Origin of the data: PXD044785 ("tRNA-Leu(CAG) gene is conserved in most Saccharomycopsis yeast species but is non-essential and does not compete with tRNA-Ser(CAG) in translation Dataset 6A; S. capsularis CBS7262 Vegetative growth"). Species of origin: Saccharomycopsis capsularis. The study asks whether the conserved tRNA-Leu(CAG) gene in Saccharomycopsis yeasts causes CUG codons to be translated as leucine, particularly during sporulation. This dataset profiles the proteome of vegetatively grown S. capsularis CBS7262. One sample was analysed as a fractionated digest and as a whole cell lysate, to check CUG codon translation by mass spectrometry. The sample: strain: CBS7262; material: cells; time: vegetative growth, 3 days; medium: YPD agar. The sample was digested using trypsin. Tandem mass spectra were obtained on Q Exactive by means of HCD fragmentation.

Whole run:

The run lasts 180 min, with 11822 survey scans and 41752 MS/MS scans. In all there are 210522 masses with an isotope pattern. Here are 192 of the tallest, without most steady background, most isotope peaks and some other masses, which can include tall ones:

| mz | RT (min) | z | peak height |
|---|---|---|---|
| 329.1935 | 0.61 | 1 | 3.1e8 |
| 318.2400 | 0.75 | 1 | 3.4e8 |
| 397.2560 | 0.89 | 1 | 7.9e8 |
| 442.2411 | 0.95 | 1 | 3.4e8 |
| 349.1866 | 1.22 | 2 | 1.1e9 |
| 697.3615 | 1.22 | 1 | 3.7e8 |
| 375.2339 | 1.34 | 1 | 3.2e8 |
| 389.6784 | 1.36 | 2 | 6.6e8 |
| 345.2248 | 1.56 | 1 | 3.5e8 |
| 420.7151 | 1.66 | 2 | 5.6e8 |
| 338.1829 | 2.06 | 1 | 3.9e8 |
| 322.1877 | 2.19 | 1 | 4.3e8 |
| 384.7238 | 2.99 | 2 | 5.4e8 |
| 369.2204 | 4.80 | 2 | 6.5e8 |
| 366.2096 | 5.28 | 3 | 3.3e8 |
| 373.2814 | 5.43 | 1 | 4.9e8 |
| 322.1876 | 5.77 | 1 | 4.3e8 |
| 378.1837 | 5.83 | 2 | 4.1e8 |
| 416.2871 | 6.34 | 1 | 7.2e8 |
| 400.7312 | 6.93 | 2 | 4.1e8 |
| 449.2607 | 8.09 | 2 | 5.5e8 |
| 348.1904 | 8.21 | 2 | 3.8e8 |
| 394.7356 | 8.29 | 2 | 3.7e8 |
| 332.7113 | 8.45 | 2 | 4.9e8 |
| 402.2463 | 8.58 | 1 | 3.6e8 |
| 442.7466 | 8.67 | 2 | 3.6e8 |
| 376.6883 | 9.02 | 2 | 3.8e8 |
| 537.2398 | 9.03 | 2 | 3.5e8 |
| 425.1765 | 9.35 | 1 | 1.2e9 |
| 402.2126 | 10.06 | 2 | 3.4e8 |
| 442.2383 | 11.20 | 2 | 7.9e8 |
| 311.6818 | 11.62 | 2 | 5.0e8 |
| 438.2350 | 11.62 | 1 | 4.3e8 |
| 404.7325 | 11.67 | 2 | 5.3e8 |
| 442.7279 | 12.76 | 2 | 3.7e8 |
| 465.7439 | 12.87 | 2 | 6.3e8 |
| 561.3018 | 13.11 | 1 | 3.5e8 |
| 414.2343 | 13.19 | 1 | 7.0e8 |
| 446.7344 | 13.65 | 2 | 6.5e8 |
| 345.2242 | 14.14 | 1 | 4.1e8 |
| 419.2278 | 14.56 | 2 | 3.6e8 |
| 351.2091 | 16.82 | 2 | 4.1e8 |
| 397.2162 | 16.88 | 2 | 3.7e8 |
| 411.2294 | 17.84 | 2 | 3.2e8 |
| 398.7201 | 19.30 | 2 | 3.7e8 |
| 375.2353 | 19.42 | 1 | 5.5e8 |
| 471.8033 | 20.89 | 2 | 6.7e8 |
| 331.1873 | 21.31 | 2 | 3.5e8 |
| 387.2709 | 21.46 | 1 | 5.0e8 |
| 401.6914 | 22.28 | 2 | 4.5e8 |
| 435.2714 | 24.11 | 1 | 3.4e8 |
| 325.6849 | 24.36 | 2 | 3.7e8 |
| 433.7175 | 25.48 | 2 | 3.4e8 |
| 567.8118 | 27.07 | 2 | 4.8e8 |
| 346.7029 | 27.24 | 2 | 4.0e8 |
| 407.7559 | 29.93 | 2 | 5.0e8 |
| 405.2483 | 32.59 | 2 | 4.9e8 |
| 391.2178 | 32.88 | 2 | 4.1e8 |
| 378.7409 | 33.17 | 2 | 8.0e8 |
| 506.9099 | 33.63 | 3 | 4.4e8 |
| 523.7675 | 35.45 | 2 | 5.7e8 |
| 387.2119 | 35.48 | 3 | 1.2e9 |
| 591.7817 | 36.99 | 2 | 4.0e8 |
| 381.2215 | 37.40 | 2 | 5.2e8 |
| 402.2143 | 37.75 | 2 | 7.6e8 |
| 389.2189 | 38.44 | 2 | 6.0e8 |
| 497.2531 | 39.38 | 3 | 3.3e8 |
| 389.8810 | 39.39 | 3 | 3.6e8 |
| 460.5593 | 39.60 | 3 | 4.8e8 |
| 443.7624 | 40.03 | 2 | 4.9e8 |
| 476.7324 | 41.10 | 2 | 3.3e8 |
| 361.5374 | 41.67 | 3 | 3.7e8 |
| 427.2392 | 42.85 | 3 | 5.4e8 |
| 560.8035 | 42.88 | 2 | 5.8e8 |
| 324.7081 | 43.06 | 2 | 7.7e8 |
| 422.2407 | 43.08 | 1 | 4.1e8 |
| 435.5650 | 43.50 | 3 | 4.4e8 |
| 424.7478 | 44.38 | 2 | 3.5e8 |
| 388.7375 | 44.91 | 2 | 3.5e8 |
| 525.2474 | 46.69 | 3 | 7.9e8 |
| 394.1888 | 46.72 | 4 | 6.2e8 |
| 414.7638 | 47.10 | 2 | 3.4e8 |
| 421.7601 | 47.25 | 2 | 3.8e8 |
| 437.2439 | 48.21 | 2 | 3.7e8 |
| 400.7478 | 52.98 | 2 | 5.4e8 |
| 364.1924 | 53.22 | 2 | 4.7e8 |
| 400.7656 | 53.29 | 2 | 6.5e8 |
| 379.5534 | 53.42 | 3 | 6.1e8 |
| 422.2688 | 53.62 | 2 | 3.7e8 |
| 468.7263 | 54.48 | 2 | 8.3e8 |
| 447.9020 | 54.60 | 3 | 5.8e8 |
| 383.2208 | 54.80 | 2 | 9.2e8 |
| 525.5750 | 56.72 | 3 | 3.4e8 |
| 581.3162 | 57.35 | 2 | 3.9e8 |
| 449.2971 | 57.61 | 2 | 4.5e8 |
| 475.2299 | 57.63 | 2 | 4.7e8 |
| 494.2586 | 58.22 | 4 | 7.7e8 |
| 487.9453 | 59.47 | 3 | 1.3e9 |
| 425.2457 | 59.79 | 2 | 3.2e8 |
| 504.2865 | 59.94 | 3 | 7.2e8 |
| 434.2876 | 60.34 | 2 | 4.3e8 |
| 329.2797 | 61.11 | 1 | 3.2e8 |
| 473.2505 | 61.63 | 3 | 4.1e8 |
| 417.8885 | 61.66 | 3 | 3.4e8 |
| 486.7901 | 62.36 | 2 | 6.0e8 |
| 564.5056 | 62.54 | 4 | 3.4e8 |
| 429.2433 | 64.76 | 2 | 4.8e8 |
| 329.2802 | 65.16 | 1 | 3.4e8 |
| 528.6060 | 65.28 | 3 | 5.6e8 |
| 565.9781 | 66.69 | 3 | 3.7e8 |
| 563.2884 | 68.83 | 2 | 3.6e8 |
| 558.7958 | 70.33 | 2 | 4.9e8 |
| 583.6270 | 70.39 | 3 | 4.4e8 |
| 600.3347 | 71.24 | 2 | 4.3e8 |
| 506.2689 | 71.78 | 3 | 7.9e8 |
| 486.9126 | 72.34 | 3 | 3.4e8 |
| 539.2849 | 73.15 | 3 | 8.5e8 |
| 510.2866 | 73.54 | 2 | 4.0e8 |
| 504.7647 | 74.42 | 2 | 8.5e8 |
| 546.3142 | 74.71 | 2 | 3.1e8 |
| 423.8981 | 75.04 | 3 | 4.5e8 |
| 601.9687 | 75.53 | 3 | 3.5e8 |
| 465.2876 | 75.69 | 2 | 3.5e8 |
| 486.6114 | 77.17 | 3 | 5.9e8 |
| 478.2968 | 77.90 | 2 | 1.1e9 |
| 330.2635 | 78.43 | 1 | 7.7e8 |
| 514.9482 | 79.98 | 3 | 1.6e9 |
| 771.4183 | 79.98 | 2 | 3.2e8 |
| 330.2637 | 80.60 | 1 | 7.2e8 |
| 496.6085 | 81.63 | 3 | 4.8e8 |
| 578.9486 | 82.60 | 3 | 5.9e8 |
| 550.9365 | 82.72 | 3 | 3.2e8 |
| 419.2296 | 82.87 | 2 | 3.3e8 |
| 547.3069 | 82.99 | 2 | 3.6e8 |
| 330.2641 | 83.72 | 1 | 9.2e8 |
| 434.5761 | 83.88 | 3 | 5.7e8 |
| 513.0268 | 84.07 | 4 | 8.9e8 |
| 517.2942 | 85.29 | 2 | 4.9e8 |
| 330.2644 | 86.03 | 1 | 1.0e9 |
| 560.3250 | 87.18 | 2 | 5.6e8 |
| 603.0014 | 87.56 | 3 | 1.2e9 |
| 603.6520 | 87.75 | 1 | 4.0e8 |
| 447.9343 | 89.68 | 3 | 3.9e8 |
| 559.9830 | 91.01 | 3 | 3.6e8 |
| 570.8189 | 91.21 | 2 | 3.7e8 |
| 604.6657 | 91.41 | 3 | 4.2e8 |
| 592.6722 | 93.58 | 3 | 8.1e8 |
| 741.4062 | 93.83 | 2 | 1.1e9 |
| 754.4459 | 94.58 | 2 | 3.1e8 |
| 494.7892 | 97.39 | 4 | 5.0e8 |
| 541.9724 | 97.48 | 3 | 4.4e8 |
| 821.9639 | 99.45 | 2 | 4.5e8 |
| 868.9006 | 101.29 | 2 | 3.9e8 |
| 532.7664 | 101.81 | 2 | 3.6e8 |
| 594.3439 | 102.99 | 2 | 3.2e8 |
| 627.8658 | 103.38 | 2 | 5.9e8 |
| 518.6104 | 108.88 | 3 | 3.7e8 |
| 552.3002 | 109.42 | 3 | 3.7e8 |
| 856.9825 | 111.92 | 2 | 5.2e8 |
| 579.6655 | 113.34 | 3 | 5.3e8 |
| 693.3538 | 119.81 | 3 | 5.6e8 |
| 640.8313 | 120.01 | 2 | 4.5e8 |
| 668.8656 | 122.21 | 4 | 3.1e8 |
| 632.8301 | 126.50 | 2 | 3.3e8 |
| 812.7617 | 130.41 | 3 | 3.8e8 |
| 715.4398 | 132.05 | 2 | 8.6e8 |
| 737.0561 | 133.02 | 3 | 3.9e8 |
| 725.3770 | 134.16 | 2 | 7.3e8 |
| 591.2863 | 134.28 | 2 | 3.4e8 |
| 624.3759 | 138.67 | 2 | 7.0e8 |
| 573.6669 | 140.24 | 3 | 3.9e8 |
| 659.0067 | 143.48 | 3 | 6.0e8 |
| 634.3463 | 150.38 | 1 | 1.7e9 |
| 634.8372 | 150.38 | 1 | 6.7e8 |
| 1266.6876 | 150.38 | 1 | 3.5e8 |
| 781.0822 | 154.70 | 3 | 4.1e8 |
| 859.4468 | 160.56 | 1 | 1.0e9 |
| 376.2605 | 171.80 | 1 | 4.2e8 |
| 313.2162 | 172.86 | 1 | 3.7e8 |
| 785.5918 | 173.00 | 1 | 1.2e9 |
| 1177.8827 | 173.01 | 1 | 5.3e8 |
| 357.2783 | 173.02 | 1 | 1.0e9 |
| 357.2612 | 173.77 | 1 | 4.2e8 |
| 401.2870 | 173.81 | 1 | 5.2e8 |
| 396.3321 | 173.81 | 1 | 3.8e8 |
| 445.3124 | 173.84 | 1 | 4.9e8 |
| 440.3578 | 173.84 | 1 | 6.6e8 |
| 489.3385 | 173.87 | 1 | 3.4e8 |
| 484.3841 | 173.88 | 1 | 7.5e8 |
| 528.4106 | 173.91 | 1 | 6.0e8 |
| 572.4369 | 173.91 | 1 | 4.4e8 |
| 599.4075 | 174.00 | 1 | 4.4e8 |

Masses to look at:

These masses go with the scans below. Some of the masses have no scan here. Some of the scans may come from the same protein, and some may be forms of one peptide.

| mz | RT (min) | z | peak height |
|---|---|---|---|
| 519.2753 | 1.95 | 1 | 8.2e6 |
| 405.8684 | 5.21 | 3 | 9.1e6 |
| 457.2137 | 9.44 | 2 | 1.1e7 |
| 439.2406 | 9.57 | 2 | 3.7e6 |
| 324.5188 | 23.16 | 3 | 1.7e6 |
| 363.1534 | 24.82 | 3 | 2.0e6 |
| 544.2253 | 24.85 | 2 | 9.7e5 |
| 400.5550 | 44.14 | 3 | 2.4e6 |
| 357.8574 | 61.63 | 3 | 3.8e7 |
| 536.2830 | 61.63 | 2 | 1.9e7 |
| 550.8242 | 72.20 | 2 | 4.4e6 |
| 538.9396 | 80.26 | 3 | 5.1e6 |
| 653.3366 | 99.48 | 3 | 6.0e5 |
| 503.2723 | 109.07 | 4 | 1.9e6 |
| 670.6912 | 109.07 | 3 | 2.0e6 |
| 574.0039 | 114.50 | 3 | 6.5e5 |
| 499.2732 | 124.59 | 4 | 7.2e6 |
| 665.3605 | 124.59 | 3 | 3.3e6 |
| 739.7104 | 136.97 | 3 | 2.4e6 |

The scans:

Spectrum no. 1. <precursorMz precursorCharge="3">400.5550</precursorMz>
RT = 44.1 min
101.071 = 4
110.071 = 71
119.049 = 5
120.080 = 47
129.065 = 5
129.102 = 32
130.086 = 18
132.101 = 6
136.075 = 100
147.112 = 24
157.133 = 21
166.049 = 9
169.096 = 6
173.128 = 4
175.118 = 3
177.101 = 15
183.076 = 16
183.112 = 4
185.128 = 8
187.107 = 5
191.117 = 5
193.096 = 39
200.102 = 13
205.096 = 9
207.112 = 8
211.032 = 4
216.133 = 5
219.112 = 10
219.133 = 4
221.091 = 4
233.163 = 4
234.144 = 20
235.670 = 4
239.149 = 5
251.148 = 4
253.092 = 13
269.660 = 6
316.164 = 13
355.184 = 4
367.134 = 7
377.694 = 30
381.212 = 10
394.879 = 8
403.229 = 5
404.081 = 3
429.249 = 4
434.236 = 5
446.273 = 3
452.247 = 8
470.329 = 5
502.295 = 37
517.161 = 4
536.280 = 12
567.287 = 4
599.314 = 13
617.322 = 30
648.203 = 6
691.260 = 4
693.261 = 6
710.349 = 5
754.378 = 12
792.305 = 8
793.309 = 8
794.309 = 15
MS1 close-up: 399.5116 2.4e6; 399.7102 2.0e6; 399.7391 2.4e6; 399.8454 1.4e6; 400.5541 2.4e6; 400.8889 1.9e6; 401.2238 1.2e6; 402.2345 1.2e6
Fragment assignments: {"y3 +RVE": 403.229, "y4 +V": 502.295, "y5 +D": 617.322, "y6 +H": 754.378, "y6++": 377.694, "y7++ +L": 434.236, "y9++ +GF": 536.280, "b4": 446.273, "y5-H2O": 599.314, "b2-NH3": 169.096, "b3-NH3": 316.164, "b4-NH3": 429.249, "prec-NH3+++": 394.879, "immonium H": 110.071, "immonium F": 120.080}
Proposed sequence: KGFLHDVRVE [0.99]
Source protein: Pyruvate dehydrogenase E1 component subunit alpha (DASC09_014810, A0AAV5QHQ6, Saccharomycopsis crataegensis)

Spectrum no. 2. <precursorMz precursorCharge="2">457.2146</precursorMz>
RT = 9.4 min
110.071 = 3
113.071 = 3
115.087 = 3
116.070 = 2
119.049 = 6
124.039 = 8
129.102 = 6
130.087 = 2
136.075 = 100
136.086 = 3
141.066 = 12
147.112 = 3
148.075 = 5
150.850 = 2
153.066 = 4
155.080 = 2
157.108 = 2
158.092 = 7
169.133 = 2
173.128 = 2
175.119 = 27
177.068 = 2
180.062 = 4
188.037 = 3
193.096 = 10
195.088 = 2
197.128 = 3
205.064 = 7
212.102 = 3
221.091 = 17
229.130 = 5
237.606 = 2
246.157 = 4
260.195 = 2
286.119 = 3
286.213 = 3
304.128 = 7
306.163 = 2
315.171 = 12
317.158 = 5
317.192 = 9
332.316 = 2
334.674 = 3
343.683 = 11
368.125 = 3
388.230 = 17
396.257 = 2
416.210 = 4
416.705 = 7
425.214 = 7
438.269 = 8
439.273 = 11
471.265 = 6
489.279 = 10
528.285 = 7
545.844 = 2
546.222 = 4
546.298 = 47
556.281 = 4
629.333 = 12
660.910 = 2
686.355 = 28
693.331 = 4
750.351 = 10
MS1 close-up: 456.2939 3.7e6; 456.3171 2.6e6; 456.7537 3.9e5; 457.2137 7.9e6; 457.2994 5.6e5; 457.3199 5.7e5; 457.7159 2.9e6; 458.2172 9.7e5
Fragment assignments: {"y1 +R": 175.119, "y2 +A": 246.157, "y3 +A": 317.192, "y4 +A": 388.230, "y5 +T": 489.279, "y6 +G": 546.298, "y7 +M[Oxidation]": 693.331, "y8 +G": 750.351, "b2 +YG": 221.091, "b3 +M[Oxidation]": 368.125, "y1-H2O": 157.108, "y1-NH3": 158.092, "y2-NH3": 229.130, "y5-H2O": 471.265, "y6-H2O": 528.285, "y7-CH4SO": 629.333, "y8-CH4SO": 686.355, "b3-CH4SO": 304.128, "a2": 193.096, "prec-CH4SO++": 425.214, "int(GM[Oxidation]-CO)": 177.068, "int(GM[Oxidation])": 205.064, "immonium Y": 136.075}
Proposed sequence: YGM[Oxidation]GTAAAR [0.99]
Source protein: Pyruvate dehydrogenase E1 component subunit alpha (DASC09_014810, A0AAV5QHQ6, Saccharomycopsis crataegensis)

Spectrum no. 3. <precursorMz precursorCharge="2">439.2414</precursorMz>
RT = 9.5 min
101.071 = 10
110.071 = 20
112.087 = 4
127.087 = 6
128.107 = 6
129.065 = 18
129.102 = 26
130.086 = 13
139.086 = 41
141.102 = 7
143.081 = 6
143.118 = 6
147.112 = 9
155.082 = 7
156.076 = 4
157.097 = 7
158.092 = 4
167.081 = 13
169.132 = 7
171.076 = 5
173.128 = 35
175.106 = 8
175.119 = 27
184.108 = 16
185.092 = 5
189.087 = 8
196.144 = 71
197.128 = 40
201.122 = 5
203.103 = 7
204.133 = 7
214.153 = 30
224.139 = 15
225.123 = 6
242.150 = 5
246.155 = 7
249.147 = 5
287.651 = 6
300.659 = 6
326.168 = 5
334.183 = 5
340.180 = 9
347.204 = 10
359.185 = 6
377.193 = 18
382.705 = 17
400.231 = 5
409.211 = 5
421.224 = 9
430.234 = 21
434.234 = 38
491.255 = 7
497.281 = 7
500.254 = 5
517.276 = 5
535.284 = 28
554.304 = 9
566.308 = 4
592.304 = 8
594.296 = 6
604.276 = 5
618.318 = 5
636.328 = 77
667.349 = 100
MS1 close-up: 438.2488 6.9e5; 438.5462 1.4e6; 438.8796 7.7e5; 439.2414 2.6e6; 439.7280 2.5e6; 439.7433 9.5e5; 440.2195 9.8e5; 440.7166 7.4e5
Fragment assignments: {"y1 +R": 175.119, "y2 +A": 246.155, "y3 +T": 347.204, "y4 +S": 434.234, "y5 +T": 535.284, "y6 +T": 636.328, "b2 +QI": 242.150, "y1-NH3": 158.092, "y5-H2O": 517.276, "y6-H2O": 618.318, "b2-H2O": 224.139, "b2-NH3": 225.123, "b3-NH3": 326.168, "a1": 101.071, "a2": 214.153, "prec-H2O++": 430.234, "immonium R-NH3": 112.087}
Proposed sequence: QITTSTAR [0.99]
Source protein: Tryptophan--tRNA ligase, cytoplasmic (DASC09_013110, A0AAV5QH38, Saccharomycopsis crataegensis)

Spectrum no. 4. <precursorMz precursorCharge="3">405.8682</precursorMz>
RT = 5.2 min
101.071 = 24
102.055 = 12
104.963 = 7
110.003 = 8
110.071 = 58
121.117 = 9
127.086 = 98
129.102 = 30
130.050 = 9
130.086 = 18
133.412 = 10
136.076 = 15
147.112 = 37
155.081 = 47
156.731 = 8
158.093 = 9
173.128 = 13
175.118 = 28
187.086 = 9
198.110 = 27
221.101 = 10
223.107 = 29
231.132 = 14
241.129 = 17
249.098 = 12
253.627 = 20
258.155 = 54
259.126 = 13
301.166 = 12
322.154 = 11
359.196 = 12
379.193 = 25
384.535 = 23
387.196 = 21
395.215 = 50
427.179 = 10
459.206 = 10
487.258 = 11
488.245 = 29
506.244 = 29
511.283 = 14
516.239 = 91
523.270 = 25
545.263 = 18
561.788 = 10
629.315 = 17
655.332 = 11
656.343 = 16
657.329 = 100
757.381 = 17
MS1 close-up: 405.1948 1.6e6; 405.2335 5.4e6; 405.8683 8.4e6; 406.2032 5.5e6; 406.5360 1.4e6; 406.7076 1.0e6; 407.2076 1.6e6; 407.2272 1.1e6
Fragment assignments: {"y1 +R": 175.118, "y2 +M[Oxidation]": 322.154, "y3 +H": 459.206, "b2 +TR": 258.155, "b3 +E": 387.196, "b4 +E": 516.239, "b5 +I": 629.315, "b6 +Q": 757.381, "b6++": 379.193, "y1-NH3": 158.093, "y3-CH4SO": 395.215, "y4-CH4SO": 523.270, "b2-NH3": 241.129, "a4": 488.245, "prec-CH4SO+++": 384.535, "immonium Q": 101.071, "immonium E": 102.055, "immonium H": 110.071}
Proposed sequence: TREEIQHM[Oxidation]R [0.99]
Source protein: Pyruvate dehydrogenase E1 component subunit alpha (DASC09_014810, A0AAV5QHQ6, Saccharomycopsis crataegensis)

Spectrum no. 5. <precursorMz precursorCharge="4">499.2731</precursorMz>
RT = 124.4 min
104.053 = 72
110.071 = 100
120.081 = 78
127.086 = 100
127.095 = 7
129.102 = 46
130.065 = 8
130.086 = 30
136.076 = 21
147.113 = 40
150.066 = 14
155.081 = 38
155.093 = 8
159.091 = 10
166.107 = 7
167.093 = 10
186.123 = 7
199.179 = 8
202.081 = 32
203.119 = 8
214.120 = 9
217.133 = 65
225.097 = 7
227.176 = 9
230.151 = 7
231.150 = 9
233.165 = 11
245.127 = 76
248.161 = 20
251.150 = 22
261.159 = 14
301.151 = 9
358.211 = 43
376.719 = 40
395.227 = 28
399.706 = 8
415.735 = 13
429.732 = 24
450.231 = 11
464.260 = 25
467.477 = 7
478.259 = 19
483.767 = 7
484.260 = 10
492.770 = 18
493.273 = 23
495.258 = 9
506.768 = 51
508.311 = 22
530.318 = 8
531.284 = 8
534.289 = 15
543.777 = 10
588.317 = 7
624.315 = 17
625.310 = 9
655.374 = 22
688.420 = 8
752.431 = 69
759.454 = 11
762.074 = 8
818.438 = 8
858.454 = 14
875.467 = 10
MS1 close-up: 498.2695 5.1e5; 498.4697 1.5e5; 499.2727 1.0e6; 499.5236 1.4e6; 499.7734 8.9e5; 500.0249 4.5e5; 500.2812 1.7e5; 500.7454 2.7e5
Fragment assignments: {"y1 +K": 147.113, "y2 +T": 248.161, "y3 +F": 395.227, "y4 +L": 508.311, "y5 +F": 655.374, "y6 +P": 752.431, "y6++": 376.719, "b2 +GP": 155.081, "b9": 875.467, "b10++ +H": 506.768, "y1-H2O": 129.102, "y1-NH3": 130.086, "y2-H2O": 230.151, "a2": 127.086, "a3": 214.120, "int(SN)": 202.081, "int(PF-CO)": 217.133, "int(FL-CO)": 233.165, "int(PF)": 245.127, "int(LH)": 251.150, "int(FL)": 261.159, "int(SNV)": 301.151, "int(PFL)": 358.211, "int(NVLH)": 464.260, "immonium M": 104.053, "immonium H": 110.071, "immonium F": 120.081}
Proposed sequence: GPSNVLHLGHMVPFLFTK [0.99]
Source protein: Tryptophan--tRNA ligase, cytoplasmic (DASC09_013110, A0AAV5QH38, Saccharomycopsis crataegensis)

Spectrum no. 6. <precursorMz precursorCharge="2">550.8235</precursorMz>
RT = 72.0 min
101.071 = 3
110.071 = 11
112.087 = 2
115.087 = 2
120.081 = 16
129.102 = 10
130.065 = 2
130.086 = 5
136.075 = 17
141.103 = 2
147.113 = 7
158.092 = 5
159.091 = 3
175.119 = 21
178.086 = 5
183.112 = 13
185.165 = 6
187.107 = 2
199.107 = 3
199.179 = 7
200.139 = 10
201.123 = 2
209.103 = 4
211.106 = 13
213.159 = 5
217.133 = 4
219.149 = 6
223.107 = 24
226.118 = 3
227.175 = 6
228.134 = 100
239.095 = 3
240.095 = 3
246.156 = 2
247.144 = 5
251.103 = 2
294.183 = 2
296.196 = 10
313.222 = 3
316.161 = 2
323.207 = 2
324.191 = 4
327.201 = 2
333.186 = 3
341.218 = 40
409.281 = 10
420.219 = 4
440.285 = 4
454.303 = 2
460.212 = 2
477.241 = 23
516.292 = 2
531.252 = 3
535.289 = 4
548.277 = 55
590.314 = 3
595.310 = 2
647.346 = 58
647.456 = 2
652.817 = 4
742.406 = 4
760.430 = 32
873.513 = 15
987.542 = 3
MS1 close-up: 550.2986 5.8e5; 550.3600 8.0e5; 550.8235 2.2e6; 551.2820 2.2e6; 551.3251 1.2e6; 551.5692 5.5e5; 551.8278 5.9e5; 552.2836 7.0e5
Fragment assignments: {"y1 +R": 175.119, "y4 +TSN": 477.241, "y5 +A": 548.277, "y6 +V": 647.346, "y7 +L": 760.430, "y8 +I": 873.513, "b3 +LGG": 228.134, "b4 +I": 341.218, "b5 +L": 454.303, "y1-NH3": 158.092, "y4-NH3": 460.212, "y5-NH3": 531.252, "b4-H2O": 323.207, "a3": 200.139, "a4": 313.222, "int(LV-CO)": 185.165, "int(IL-CO)": 199.179, "int(LV)": 213.159, "int(IL)": 227.175, "immonium R-NH3": 112.087}
Proposed sequence: LGGILVATSNR [0.99]
Source protein: Uncharacterized protein (DASC09_049090, A0AAV5QS76, Saccharomycopsis crataegensis)

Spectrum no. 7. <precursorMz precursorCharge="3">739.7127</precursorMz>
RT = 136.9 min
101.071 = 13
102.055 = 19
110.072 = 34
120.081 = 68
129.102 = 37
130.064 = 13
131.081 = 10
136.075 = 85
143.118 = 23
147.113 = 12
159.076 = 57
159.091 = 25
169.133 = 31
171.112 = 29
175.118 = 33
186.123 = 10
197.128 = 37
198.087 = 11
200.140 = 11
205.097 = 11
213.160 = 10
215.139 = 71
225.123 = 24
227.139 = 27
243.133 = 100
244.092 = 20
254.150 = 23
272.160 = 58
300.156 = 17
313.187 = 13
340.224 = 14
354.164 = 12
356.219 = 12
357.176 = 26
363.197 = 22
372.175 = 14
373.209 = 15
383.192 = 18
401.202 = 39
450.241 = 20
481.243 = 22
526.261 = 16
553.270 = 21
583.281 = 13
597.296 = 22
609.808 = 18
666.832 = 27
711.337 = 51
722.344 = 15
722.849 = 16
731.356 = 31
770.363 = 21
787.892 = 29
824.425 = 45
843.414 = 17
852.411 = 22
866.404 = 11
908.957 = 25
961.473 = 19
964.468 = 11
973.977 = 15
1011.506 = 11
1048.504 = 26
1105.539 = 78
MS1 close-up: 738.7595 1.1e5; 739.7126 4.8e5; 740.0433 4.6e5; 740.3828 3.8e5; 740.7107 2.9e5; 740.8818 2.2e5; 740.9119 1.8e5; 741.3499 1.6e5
Fragment assignments: {"y1 +R": 175.118, "y3 +TS": 363.197, "y4 +Y": 526.261, "y5 +A": 597.296, "y6 +N": 711.337, "y7 +L": 824.425, "y8 +H": 961.473, "y8++": 481.243, "y9 +S": 1048.504, "y10 +G": 1105.539, "y10++": 553.270, "y11++ +I": 609.808, "y12++ +N": 666.832, "y13++ +E": 731.356, "y14++ +I": 787.892, "y15++ +E": 852.411, "y16++ +L": 908.957, "b2 +TG": 159.076, "b3 +L": 272.160, "b4 +E": 401.202, "y13-H2O++": 722.344, "y13-NH3++": 722.849, "y15-H2O++": 843.414, "y17-H2O++": 964.468, "b3-H2O": 254.150, "b4-H2O": 383.192, "a2": 131.081, "a4": 373.209, "int(GL-CO)": 143.118, "int(GL)": 171.112, "int(LE-CO)": 215.139, "int(LE-H2O)": 225.123, "int(LE)": 243.133, "int(EN)": 244.092, "int(GLE)": 300.156, "int(ELE-H2O)": 354.164, "int(LEL)": 356.219, "int(IEN)": 357.176, "int(ELE)": 372.175, "immonium E": 102.055, "immonium H": 110.072, "immonium Y": 136.075}
Proposed sequence: TGLELEIENIGSHLNAYTSR [0.99]
Source protein: mitochondrial processing peptidase (DASC09_037340, A0AAV5QP10, Saccharomycopsis crataegensis)

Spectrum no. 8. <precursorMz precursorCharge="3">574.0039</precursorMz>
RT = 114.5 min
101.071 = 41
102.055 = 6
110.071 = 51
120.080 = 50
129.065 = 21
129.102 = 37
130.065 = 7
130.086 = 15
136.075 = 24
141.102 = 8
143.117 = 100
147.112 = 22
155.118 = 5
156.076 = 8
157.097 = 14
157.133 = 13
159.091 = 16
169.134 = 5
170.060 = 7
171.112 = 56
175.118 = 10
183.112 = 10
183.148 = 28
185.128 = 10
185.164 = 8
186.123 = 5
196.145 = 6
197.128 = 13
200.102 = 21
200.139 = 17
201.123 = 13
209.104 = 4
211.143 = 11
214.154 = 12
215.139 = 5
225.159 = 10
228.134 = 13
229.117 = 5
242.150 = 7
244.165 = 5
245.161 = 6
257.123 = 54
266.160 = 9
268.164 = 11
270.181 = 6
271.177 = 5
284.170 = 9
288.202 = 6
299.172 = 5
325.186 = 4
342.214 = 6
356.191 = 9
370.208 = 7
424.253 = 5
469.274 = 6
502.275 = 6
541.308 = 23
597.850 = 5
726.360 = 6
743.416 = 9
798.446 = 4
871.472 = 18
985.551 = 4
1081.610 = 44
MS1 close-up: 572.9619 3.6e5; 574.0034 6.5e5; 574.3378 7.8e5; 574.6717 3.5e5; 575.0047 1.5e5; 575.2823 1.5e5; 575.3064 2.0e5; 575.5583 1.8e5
Fragment assignments: {"y1 +K": 147.112, "y2 +H": 284.170, "y4 +FA": 502.275, "y7 +GLA": 743.416, "y9 +GA": 871.472, "y11 +PL": 1081.610, "y11++": 541.308, "y12++ +I": 597.850, "b2 +GI": 171.112, "b3 +V": 270.181, "y1-H2O": 129.102, "y1-NH3": 130.086, "y2-H2O": 266.160, "a2": 143.117, "int(GA)": 129.065, "int(VG)": 157.097, "int(LA-CO)": 157.133, "int(IP-CO)": 183.148, "int(LA)": 185.128, "int(AQ)": 200.102, "int(AH)": 209.104, "int(IP)": 211.143, "int(QI-CO)": 214.154, "int(VGA)": 228.134, "int(QI)": 242.150, "int(GAQ)": 257.123, "int(PLG)": 268.164, "int(LGAG)": 299.172, "int(VGAQ)": 356.191, "int(GAQI)": 370.208, "immonium Q": 101.071, "immonium H": 110.071, "immonium F": 120.080}
Proposed sequence: GIVGAQIPLGAGLAFAHK [0.99]
Source protein: Pyruvate dehydrogenase E1 component subunit alpha (DASC09_014810, A0AAV5QHQ6, Saccharomycopsis crataegensis)

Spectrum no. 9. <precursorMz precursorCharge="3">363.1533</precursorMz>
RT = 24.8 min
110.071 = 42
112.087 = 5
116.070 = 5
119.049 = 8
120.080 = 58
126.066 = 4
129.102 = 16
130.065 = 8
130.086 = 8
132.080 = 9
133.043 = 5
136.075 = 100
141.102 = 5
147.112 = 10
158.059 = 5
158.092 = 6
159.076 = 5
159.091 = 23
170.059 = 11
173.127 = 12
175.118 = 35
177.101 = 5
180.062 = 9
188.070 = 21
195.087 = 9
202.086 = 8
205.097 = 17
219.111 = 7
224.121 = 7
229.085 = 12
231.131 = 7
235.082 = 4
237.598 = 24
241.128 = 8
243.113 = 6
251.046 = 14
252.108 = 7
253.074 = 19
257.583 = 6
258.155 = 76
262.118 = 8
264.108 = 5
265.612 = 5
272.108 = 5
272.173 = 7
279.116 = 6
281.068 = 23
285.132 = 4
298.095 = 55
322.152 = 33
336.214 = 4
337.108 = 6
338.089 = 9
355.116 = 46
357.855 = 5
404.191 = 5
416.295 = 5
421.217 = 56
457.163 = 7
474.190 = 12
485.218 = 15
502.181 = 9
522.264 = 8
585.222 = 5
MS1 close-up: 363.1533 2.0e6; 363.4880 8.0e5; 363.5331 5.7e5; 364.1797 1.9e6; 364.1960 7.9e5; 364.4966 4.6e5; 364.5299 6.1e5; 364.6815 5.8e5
Fragment assignments: {"y1 +R": 175.118, "y2 +M[Oxidation]": 322.152, "y3 +Y": 485.218, "y3++": 243.113, "b2 +C[Carbamidomethyl]H": 298.095, "b3 +G": 355.116, "b4 +F": 502.181, "b7++ +TYM[Oxidation]": 457.163, "y1-NH3": 158.092, "y2-CH4SO": 258.155, "y3-CH4SO": 421.217, "y4-CH4SO": 522.264, "b3-H2O": 337.108, "b5-H2O": 585.222, "a1": 133.043, "a4": 474.190, "int(GF-CO)": 177.101, "int(HG)": 195.087, "int(GF)": 205.097, "immonium H": 110.071, "immonium R-NH3": 112.087, "immonium F": 120.080, "immonium Y": 136.075}
Proposed sequence: C[Carbamidomethyl]HGFTYM[Oxidation]R [0.99]
Source protein: Pyruvate dehydrogenase E1 component subunit alpha (DASC09_014810, A0AAV5QHQ6, Saccharomycopsis crataegensis)

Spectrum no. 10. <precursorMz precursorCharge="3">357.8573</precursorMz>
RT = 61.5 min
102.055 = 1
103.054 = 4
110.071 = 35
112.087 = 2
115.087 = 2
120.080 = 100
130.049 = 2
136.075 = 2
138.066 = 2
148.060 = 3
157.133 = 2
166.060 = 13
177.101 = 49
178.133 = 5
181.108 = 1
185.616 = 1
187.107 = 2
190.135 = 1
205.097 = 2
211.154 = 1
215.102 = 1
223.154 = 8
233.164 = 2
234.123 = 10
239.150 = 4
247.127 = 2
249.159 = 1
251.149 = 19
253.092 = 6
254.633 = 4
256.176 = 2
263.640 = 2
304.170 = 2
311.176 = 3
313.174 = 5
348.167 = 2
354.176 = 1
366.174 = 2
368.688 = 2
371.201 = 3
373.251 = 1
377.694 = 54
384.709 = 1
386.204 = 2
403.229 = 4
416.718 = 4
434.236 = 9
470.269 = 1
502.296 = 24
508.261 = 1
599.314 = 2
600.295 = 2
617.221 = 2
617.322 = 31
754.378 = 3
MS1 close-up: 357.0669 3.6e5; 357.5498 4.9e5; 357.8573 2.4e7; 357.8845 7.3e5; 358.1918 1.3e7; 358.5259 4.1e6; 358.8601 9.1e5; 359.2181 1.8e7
Relative to scan 1, this peptide measures about 128.09 Da lighter. Recurring here: that scan's y3, y4, y5, y6, y6++ and y7++.
Fragment assignments: {"y1 +E": 148.060, "y2 +V": 247.127, "y3 +R": 403.229, "y4 +V": 502.296, "y5 +D": 617.322, "y6 +H": 754.378, "y6++": 377.694, "y7++ +L": 434.236, "b2 +GF": 205.097, "y1-H2O": 130.049, "y3-NH3": 386.204, "y5-H2O": 599.314, "y5-NH3": 600.295, "y6-H2O++": 368.688, "a2": 177.101, "int(DV-CO)": 187.107, "int(DV)": 215.102, "int(LH-CO)": 223.154, "int(LH)": 251.149, "int(HD)": 253.092, "int(VR)": 256.176, "int(LHD)": 366.174, "int(DVR)": 371.201, "int(DVRV)": 470.269, "int(HDVR)": 508.261, "immonium E": 102.055, "immonium H": 110.071, "immonium R-NH3": 112.087, "immonium F": 120.080}
Proposed sequence: GFLHDVRVE [0.99]
Source protein: Pyruvate dehydrogenase E1 component subunit alpha (DASC09_014810, A0AAV5QHQ6, Saccharomycopsis crataegensis)

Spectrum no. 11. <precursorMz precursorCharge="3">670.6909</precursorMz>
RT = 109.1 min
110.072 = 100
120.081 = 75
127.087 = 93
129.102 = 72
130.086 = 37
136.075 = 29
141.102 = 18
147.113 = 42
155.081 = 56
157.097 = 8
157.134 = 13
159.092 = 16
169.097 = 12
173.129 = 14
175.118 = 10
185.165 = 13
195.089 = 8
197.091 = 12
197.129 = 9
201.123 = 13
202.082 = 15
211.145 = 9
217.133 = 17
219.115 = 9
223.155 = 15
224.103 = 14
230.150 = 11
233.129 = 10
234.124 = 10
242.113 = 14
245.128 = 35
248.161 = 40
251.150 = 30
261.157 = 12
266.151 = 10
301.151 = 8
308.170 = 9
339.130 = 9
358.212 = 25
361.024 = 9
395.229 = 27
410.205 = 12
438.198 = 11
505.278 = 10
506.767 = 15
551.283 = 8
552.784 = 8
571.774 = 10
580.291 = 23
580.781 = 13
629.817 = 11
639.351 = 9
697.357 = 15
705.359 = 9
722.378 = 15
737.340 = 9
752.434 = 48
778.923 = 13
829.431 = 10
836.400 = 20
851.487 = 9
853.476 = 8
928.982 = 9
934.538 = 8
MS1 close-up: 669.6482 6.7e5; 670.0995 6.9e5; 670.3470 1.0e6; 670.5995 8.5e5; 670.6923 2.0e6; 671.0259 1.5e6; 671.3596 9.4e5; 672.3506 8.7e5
Against scan 5, the neutral mass is about 15.99 Da heavier. Recurring here: that scan's b2, b10++, y1, y2, y3 and y6.
Fragment assignments: {"y1 +K": 147.113, "y2 +T": 248.161, "y3 +F": 395.229, "y6 +PFL": 752.434, "b2 +GP": 155.081, "b3 +S": 242.113, "b7": 705.359, "b10++ +LGH": 506.767, "b11++ +M[Oxidation]": 580.291, "b12++ +V": 629.817, "y1-H2O": 129.102, "y1-NH3": 130.086, "y2-H2O": 230.150, "y8-CH4SO": 934.538, "b3-H2O": 224.103, "b4-NH3": 339.130, "b5-NH3": 438.198, "b6-NH3": 551.283, "b11-NH3++": 571.774, "a2": 127.087, "int(GH)": 195.089, "int(VP)": 197.129, "int(SN)": 202.082, "int(PF-CO)": 217.133, "int(LH-CO)": 223.155, "int(PF)": 245.128, "int(LH)": 251.150, "int(FL)": 261.157, "int(SNV)": 301.151, "int(HLG)": 308.170, "int(PFL)": 358.212, "int(PFLF)": 505.278, "immonium H": 110.072, "immonium F": 120.081}
Proposed sequence: GPSNVLHLGHM[Oxidation]VPFLFTK [0.99]
Source protein: Tryptophan--tRNA ligase, cytoplasmic (DASC09_013110, A0AAV5QH38, Saccharomycopsis crataegensis)

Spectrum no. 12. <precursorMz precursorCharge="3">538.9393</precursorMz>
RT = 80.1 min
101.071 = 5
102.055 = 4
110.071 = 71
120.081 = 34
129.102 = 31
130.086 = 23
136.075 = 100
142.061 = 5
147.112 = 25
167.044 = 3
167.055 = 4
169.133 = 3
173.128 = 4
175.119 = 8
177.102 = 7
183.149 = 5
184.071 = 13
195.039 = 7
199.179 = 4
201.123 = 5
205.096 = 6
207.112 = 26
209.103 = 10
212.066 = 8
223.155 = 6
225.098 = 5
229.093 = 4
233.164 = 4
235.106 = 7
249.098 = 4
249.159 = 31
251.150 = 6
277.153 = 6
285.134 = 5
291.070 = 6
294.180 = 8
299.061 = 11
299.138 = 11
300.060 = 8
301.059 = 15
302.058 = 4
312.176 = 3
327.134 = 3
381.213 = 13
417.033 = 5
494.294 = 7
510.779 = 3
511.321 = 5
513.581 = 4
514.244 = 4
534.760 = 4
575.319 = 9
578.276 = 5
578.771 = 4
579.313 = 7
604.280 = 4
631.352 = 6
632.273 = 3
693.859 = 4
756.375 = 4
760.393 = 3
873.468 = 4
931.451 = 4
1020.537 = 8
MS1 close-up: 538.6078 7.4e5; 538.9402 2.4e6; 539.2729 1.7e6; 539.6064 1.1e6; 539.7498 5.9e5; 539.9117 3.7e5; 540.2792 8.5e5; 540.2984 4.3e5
Fragment assignments: {"y1 +K": 147.112, "y2 +F": 294.180, "y3 +S": 381.213, "y4 +L": 494.294, "y5 +H": 631.352, "y6 +E": 760.393, "y7 +L": 873.468, "y8 +F": 1020.537, "y8++": 510.779, "y9++ +H": 579.313, "y12++ +GTA": 693.859, "b2 +NN": 229.093, "y1-H2O": 129.102, "y1-NH3": 130.086, "y2-NH3": 277.153, "b2-NH3": 212.066, "immonium E": 102.055, "immonium H": 110.071, "immonium F": 120.081}
Proposed sequence: NNGTAHFLEHLSFK [0.99]
Source protein: mitochondrial processing peptidase (DASC09_037340, A0AAV5QP10, Saccharomycopsis crataegensis)

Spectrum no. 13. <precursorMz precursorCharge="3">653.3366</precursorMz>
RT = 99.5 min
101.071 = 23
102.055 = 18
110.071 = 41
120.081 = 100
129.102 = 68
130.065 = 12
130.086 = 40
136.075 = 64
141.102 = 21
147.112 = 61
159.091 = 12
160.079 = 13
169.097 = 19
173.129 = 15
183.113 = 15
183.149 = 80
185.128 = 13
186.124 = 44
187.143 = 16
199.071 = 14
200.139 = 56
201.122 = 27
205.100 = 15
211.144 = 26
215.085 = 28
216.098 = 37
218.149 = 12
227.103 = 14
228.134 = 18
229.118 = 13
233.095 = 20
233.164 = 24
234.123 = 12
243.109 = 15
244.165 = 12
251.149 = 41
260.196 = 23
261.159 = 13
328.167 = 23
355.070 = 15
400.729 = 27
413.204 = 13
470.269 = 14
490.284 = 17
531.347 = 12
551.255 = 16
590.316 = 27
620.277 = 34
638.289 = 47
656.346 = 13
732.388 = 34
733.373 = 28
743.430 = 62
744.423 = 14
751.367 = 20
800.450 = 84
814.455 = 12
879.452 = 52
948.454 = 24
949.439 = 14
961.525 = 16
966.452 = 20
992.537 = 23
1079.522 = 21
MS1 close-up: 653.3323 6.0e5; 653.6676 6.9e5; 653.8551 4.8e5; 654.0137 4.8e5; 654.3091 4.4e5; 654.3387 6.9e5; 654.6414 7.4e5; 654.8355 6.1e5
Fragment assignments: {"y1 +K": 147.112, "y2 +I": 260.196, "b2 +LH": 251.149, "b5 +NGE": 551.255, "b6 +S": 638.289, "b7 +I": 751.367, "b9 +SQ": 966.452, "y1-H2O": 129.102, "y1-NH3": 130.086, "b6-H2O": 620.277, "b9-H2O": 948.454, "b9-NH3": 949.439, "immonium Q": 101.071, "immonium E": 102.055, "immonium H": 110.071, "immonium F": 120.081}
Proposed sequence: LHNGESISQLFNANNGIK as its M+2 isotope [0.80] or LHNGESISQLFNANN[Deamidated]GIK as its M+1 isotope [0.05]
The 1 Da shift has two readings: isotope or deamidation.
Source protein: Ribose-phosphate pyrophosphokinase 1 (DASC09_019380, A0AAV5QIL3, Saccharomycopsis crataegensis)

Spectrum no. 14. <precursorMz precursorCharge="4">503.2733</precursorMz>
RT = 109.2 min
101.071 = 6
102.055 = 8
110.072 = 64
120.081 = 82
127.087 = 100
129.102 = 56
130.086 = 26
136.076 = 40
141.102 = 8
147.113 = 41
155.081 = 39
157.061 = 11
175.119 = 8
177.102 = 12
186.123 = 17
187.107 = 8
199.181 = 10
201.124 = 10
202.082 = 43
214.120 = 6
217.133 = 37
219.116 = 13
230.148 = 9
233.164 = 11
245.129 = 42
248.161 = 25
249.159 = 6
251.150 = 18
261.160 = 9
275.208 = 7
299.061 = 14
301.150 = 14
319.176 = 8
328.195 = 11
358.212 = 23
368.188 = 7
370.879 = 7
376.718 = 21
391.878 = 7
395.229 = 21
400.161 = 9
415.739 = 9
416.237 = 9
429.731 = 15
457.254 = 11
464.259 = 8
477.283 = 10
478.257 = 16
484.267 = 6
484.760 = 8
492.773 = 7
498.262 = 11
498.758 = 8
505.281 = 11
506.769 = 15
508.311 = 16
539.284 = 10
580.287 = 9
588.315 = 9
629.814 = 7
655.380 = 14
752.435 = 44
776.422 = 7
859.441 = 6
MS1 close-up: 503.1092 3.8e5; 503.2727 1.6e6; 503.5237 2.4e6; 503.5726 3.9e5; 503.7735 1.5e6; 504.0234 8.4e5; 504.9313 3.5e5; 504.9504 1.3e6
Same neutral mass as scan 11, at another charge and at about the same time. Recurring here: scan 11's b2, b10++, b11++, b12++, y1, y2, y3 and y6.
Fragment assignments: {"y1 +K": 147.113, "y2 +T": 248.161, "y3 +F": 395.229, "y4 +L": 508.311, "y5 +F": 655.380, "y5++": 328.195, "y6 +P": 752.435, "y6++": 376.718, "b2 +GP": 155.081, "b10++": 506.769, "b11++ +M[Oxidation]": 580.287, "b12++ +V": 629.814, "b15+++ +PFL": 539.284, "b16+++ +F": 588.315, "y1-H2O": 129.102, "y1-NH3": 130.086, "y2-H2O": 230.148, "b9-NH3++": 429.731, "b10-NH3++": 498.262, "a2": 127.087, "a3": 214.120, "int(SN)": 202.082, "int(PF-CO)": 217.133, "int(FL-CO)": 233.164, "int(PF)": 245.129, "int(LH)": 251.150, "int(FL)": 261.160, "int(SNV)": 301.150, "int(PFL)": 358.212, "int(NVLH)": 464.259, "int(PFLF)": 505.281, "immonium H": 110.072, "immonium F": 120.081}
Proposed sequence: GPSNVLHLGHM[Oxidation]VPFLFTK [0.99]
Source protein: Tryptophan--tRNA ligase, cytoplasmic (DASC09_013110, A0AAV5QH38, Saccharomycopsis crataegensis)

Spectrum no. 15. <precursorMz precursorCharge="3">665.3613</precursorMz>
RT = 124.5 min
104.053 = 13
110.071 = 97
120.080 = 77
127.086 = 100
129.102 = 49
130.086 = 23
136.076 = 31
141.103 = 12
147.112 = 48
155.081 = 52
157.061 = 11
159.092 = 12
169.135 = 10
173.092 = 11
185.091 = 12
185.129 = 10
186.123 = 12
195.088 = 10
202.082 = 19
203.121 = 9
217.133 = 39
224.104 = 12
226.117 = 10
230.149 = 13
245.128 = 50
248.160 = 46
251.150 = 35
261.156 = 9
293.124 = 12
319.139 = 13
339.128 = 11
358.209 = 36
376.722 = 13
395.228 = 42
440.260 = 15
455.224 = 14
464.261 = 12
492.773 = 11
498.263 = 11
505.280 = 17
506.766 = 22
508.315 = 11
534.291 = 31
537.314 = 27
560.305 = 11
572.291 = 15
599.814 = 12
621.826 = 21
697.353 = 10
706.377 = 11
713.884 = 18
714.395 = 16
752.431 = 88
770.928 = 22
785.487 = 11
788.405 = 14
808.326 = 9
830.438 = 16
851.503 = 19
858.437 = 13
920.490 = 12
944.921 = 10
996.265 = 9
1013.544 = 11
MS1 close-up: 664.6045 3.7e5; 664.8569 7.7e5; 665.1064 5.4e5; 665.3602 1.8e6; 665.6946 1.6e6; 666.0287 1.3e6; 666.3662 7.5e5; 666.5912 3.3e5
The same neutral mass as scan 5, in a different charge state and at about the same time. Shared peaks include scan 5's b2, b10++, y1, y2, y3, y4, y6 and y6++.
Fragment assignments: {"y1 +K": 147.112, "y2 +T": 248.160, "y3 +F": 395.228, "y4 +L": 508.315, "y6 +PF": 752.431, "y6++": 376.722, "y7 +V": 851.503, "y9++ +HM": 560.305, "y12++ +HLG": 713.884, "y16++": 920.490, "b2 +GP": 155.081, "b5 +SNV": 455.224, "b10++": 506.766, "b11++ +M": 572.291, "b12++ +V": 621.826, "y1-H2O": 129.102, "y1-NH3": 130.086, "y2-H2O": 230.149, "b3-H2O": 224.104, "b4-NH3": 339.128, "b9-NH3": 858.437, "b10-NH3++": 498.263, "a2": 127.086, "int(PS)": 185.091, "int(GH)": 195.088, "int(SN)": 202.082, "int(PF-CO)": 217.133, "int(PF)": 245.128, "int(LH)": 251.150, "int(PFL)": 358.209, "int(NVLH)": 464.261, "int(PFLF)": 505.280, "immonium M": 104.053, "immonium H": 110.071, "immonium F": 120.080}
Proposed sequence: GPSNVLHLGHMVPFLFTK [0.99]
Source protein: Tryptophan--tRNA ligase, cytoplasmic (DASC09_013110, A0AAV5QH38, Saccharomycopsis crataegensis)

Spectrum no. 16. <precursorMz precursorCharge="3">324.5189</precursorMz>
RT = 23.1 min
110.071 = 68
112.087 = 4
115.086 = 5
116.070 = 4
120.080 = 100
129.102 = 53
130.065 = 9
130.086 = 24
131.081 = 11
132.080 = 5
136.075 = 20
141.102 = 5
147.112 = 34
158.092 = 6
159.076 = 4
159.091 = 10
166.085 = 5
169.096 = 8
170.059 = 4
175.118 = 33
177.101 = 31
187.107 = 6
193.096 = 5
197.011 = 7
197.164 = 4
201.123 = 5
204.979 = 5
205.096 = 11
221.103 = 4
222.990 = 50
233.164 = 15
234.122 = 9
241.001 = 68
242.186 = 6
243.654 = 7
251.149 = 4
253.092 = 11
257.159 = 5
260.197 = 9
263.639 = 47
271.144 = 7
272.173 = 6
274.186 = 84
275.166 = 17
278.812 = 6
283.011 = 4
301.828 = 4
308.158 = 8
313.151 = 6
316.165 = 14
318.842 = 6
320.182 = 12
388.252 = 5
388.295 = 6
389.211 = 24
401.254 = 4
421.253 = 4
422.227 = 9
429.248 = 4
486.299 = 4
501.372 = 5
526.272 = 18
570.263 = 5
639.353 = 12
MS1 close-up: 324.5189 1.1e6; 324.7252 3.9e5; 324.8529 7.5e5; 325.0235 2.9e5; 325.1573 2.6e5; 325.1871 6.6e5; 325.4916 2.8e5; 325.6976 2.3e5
Relative to scan 1, this peptide measures about 228.11 Da lighter. Shifted by that mass, divided by the ion's charge: that scan's y3 to 175.118 (y1 here), y4 to 274.186 (y2 here), y5 to 389.211 (y3 here), y6 to 526.272 (y4 here), y6++ to 263.639 (y4++ here).
Fragment assignments: {"y1 +R": 175.118, "y2 +V": 274.186, "y3 +D": 389.211, "y4 +H": 526.272, "y4++": 263.639, "y5 +L": 639.353, "y5++": 320.182, "y7++ +GF": 422.227, "y1-NH3": 158.092, "y2-NH3": 257.159, "b2-NH3": 169.096, "b3-NH3": 316.165, "b4-NH3": 429.248, "prec-NH3+++": 318.842, "int(GF-CO)": 177.101, "int(GF)": 205.096, "int(LH)": 251.149, "int(HD)": 253.092, "immonium H": 110.071, "immonium R-NH3": 112.087, "immonium F": 120.080}
Proposed sequence: KGFLHDVR [0.99]
Source protein: Pyruvate dehydrogenase E1 component subunit alpha (DASC09_014810, A0AAV5QHQ6, Saccharomycopsis crataegensis)

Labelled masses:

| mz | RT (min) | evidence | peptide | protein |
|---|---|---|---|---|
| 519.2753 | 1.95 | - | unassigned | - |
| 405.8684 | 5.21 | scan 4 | TREEIQHM[Oxidation]R | Pyruvate dehydrogenase E1 component subunit alpha (A0AAV5QHQ6) |
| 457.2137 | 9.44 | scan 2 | YGM[Oxidation]GTAAAR | Pyruvate dehydrogenase E1 component subunit alpha (A0AAV5QHQ6) |
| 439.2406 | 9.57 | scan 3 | QITTSTAR | Tryptophan--tRNA ligase, cytoplasmic (A0AAV5QH38) |
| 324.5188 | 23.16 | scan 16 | KGFLHDVR | Pyruvate dehydrogenase E1 component subunit alpha (A0AAV5QHQ6) |
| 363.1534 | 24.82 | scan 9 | C[Carbamidomethyl]HGFTYM[Oxidation]R | Pyruvate dehydrogenase E1 component subunit alpha (A0AAV5QHQ6) |
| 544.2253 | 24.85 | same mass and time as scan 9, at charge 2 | C[Carbamidomethyl]HGFTYM[Oxidation]R | Pyruvate dehydrogenase E1 component subunit alpha (A0AAV5QHQ6) |
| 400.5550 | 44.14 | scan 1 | KGFLHDVRVE | Pyruvate dehydrogenase E1 component subunit alpha (A0AAV5QHQ6) |
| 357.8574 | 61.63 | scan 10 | GFLHDVRVE | Pyruvate dehydrogenase E1 component subunit alpha (A0AAV5QHQ6) |
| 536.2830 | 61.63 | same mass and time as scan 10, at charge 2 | GFLHDVRVE | Pyruvate dehydrogenase E1 component subunit alpha (A0AAV5QHQ6) |
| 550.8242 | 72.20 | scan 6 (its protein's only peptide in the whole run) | LGGILVATSNR | Uncharacterized protein (A0AAV5QS76) (rests on one peptide) |
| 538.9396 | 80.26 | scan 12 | NNGTAHFLEHLSFK | mitochondrial processing peptidase (A0AAV5QP10) |
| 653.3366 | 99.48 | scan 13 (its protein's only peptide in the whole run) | LHNGESISQLFNANNGIK as its M+2 isotope (uncertain) | Ribose-phosphate pyrophosphokinase 1 (A0AAV5QIL3) (rests on one peptide) |
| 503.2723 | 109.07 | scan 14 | GPSNVLHLGHM[Oxidation]VPFLFTK | Tryptophan--tRNA ligase, cytoplasmic (A0AAV5QH38) |
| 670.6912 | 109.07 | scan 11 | GPSNVLHLGHM[Oxidation]VPFLFTK | Tryptophan--tRNA ligase, cytoplasmic (A0AAV5QH38) |
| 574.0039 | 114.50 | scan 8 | GIVGAQIPLGAGLAFAHK | Pyruvate dehydrogenase E1 component subunit alpha (A0AAV5QHQ6) |
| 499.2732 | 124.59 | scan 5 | GPSNVLHLGHMVPFLFTK | Tryptophan--tRNA ligase, cytoplasmic (A0AAV5QH38) |
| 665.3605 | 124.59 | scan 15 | GPSNVLHLGHMVPFLFTK | Tryptophan--tRNA ligase, cytoplasmic (A0AAV5QH38) |
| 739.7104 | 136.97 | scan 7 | TGLELEIENIGSHLNAYTSR | mitochondrial processing peptidase (A0AAV5QP10) |

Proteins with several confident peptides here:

- Scans 1, 2, 4, 8, 9, 10 and 16: 7 peptides of Pyruvate dehydrogenase E1 component subunit alpha (DASC09_014810, A0AAV5QHQ6, Saccharomycopsis crataegensis). These scans cover residues 122-129, 167-184, 229-237, 305-313 and 396-405 of its 405 residues.
- Scans 3, 5, 11, 14 and 15: 2 peptides of Tryptophan--tRNA ligase, cytoplasmic (DASC09_013110, A0AAV5QH38, Saccharomycopsis crataegensis). These scans cover residues 115-132 and 207-214 of its 437 residues.
- Scans 7 and 12: 2 peptides of mitochondrial processing peptidase (DASC09_037340, A0AAV5QP10, Saccharomycopsis crataegensis). These scans cover residues 68-81 and 89-108 of its 468 residues.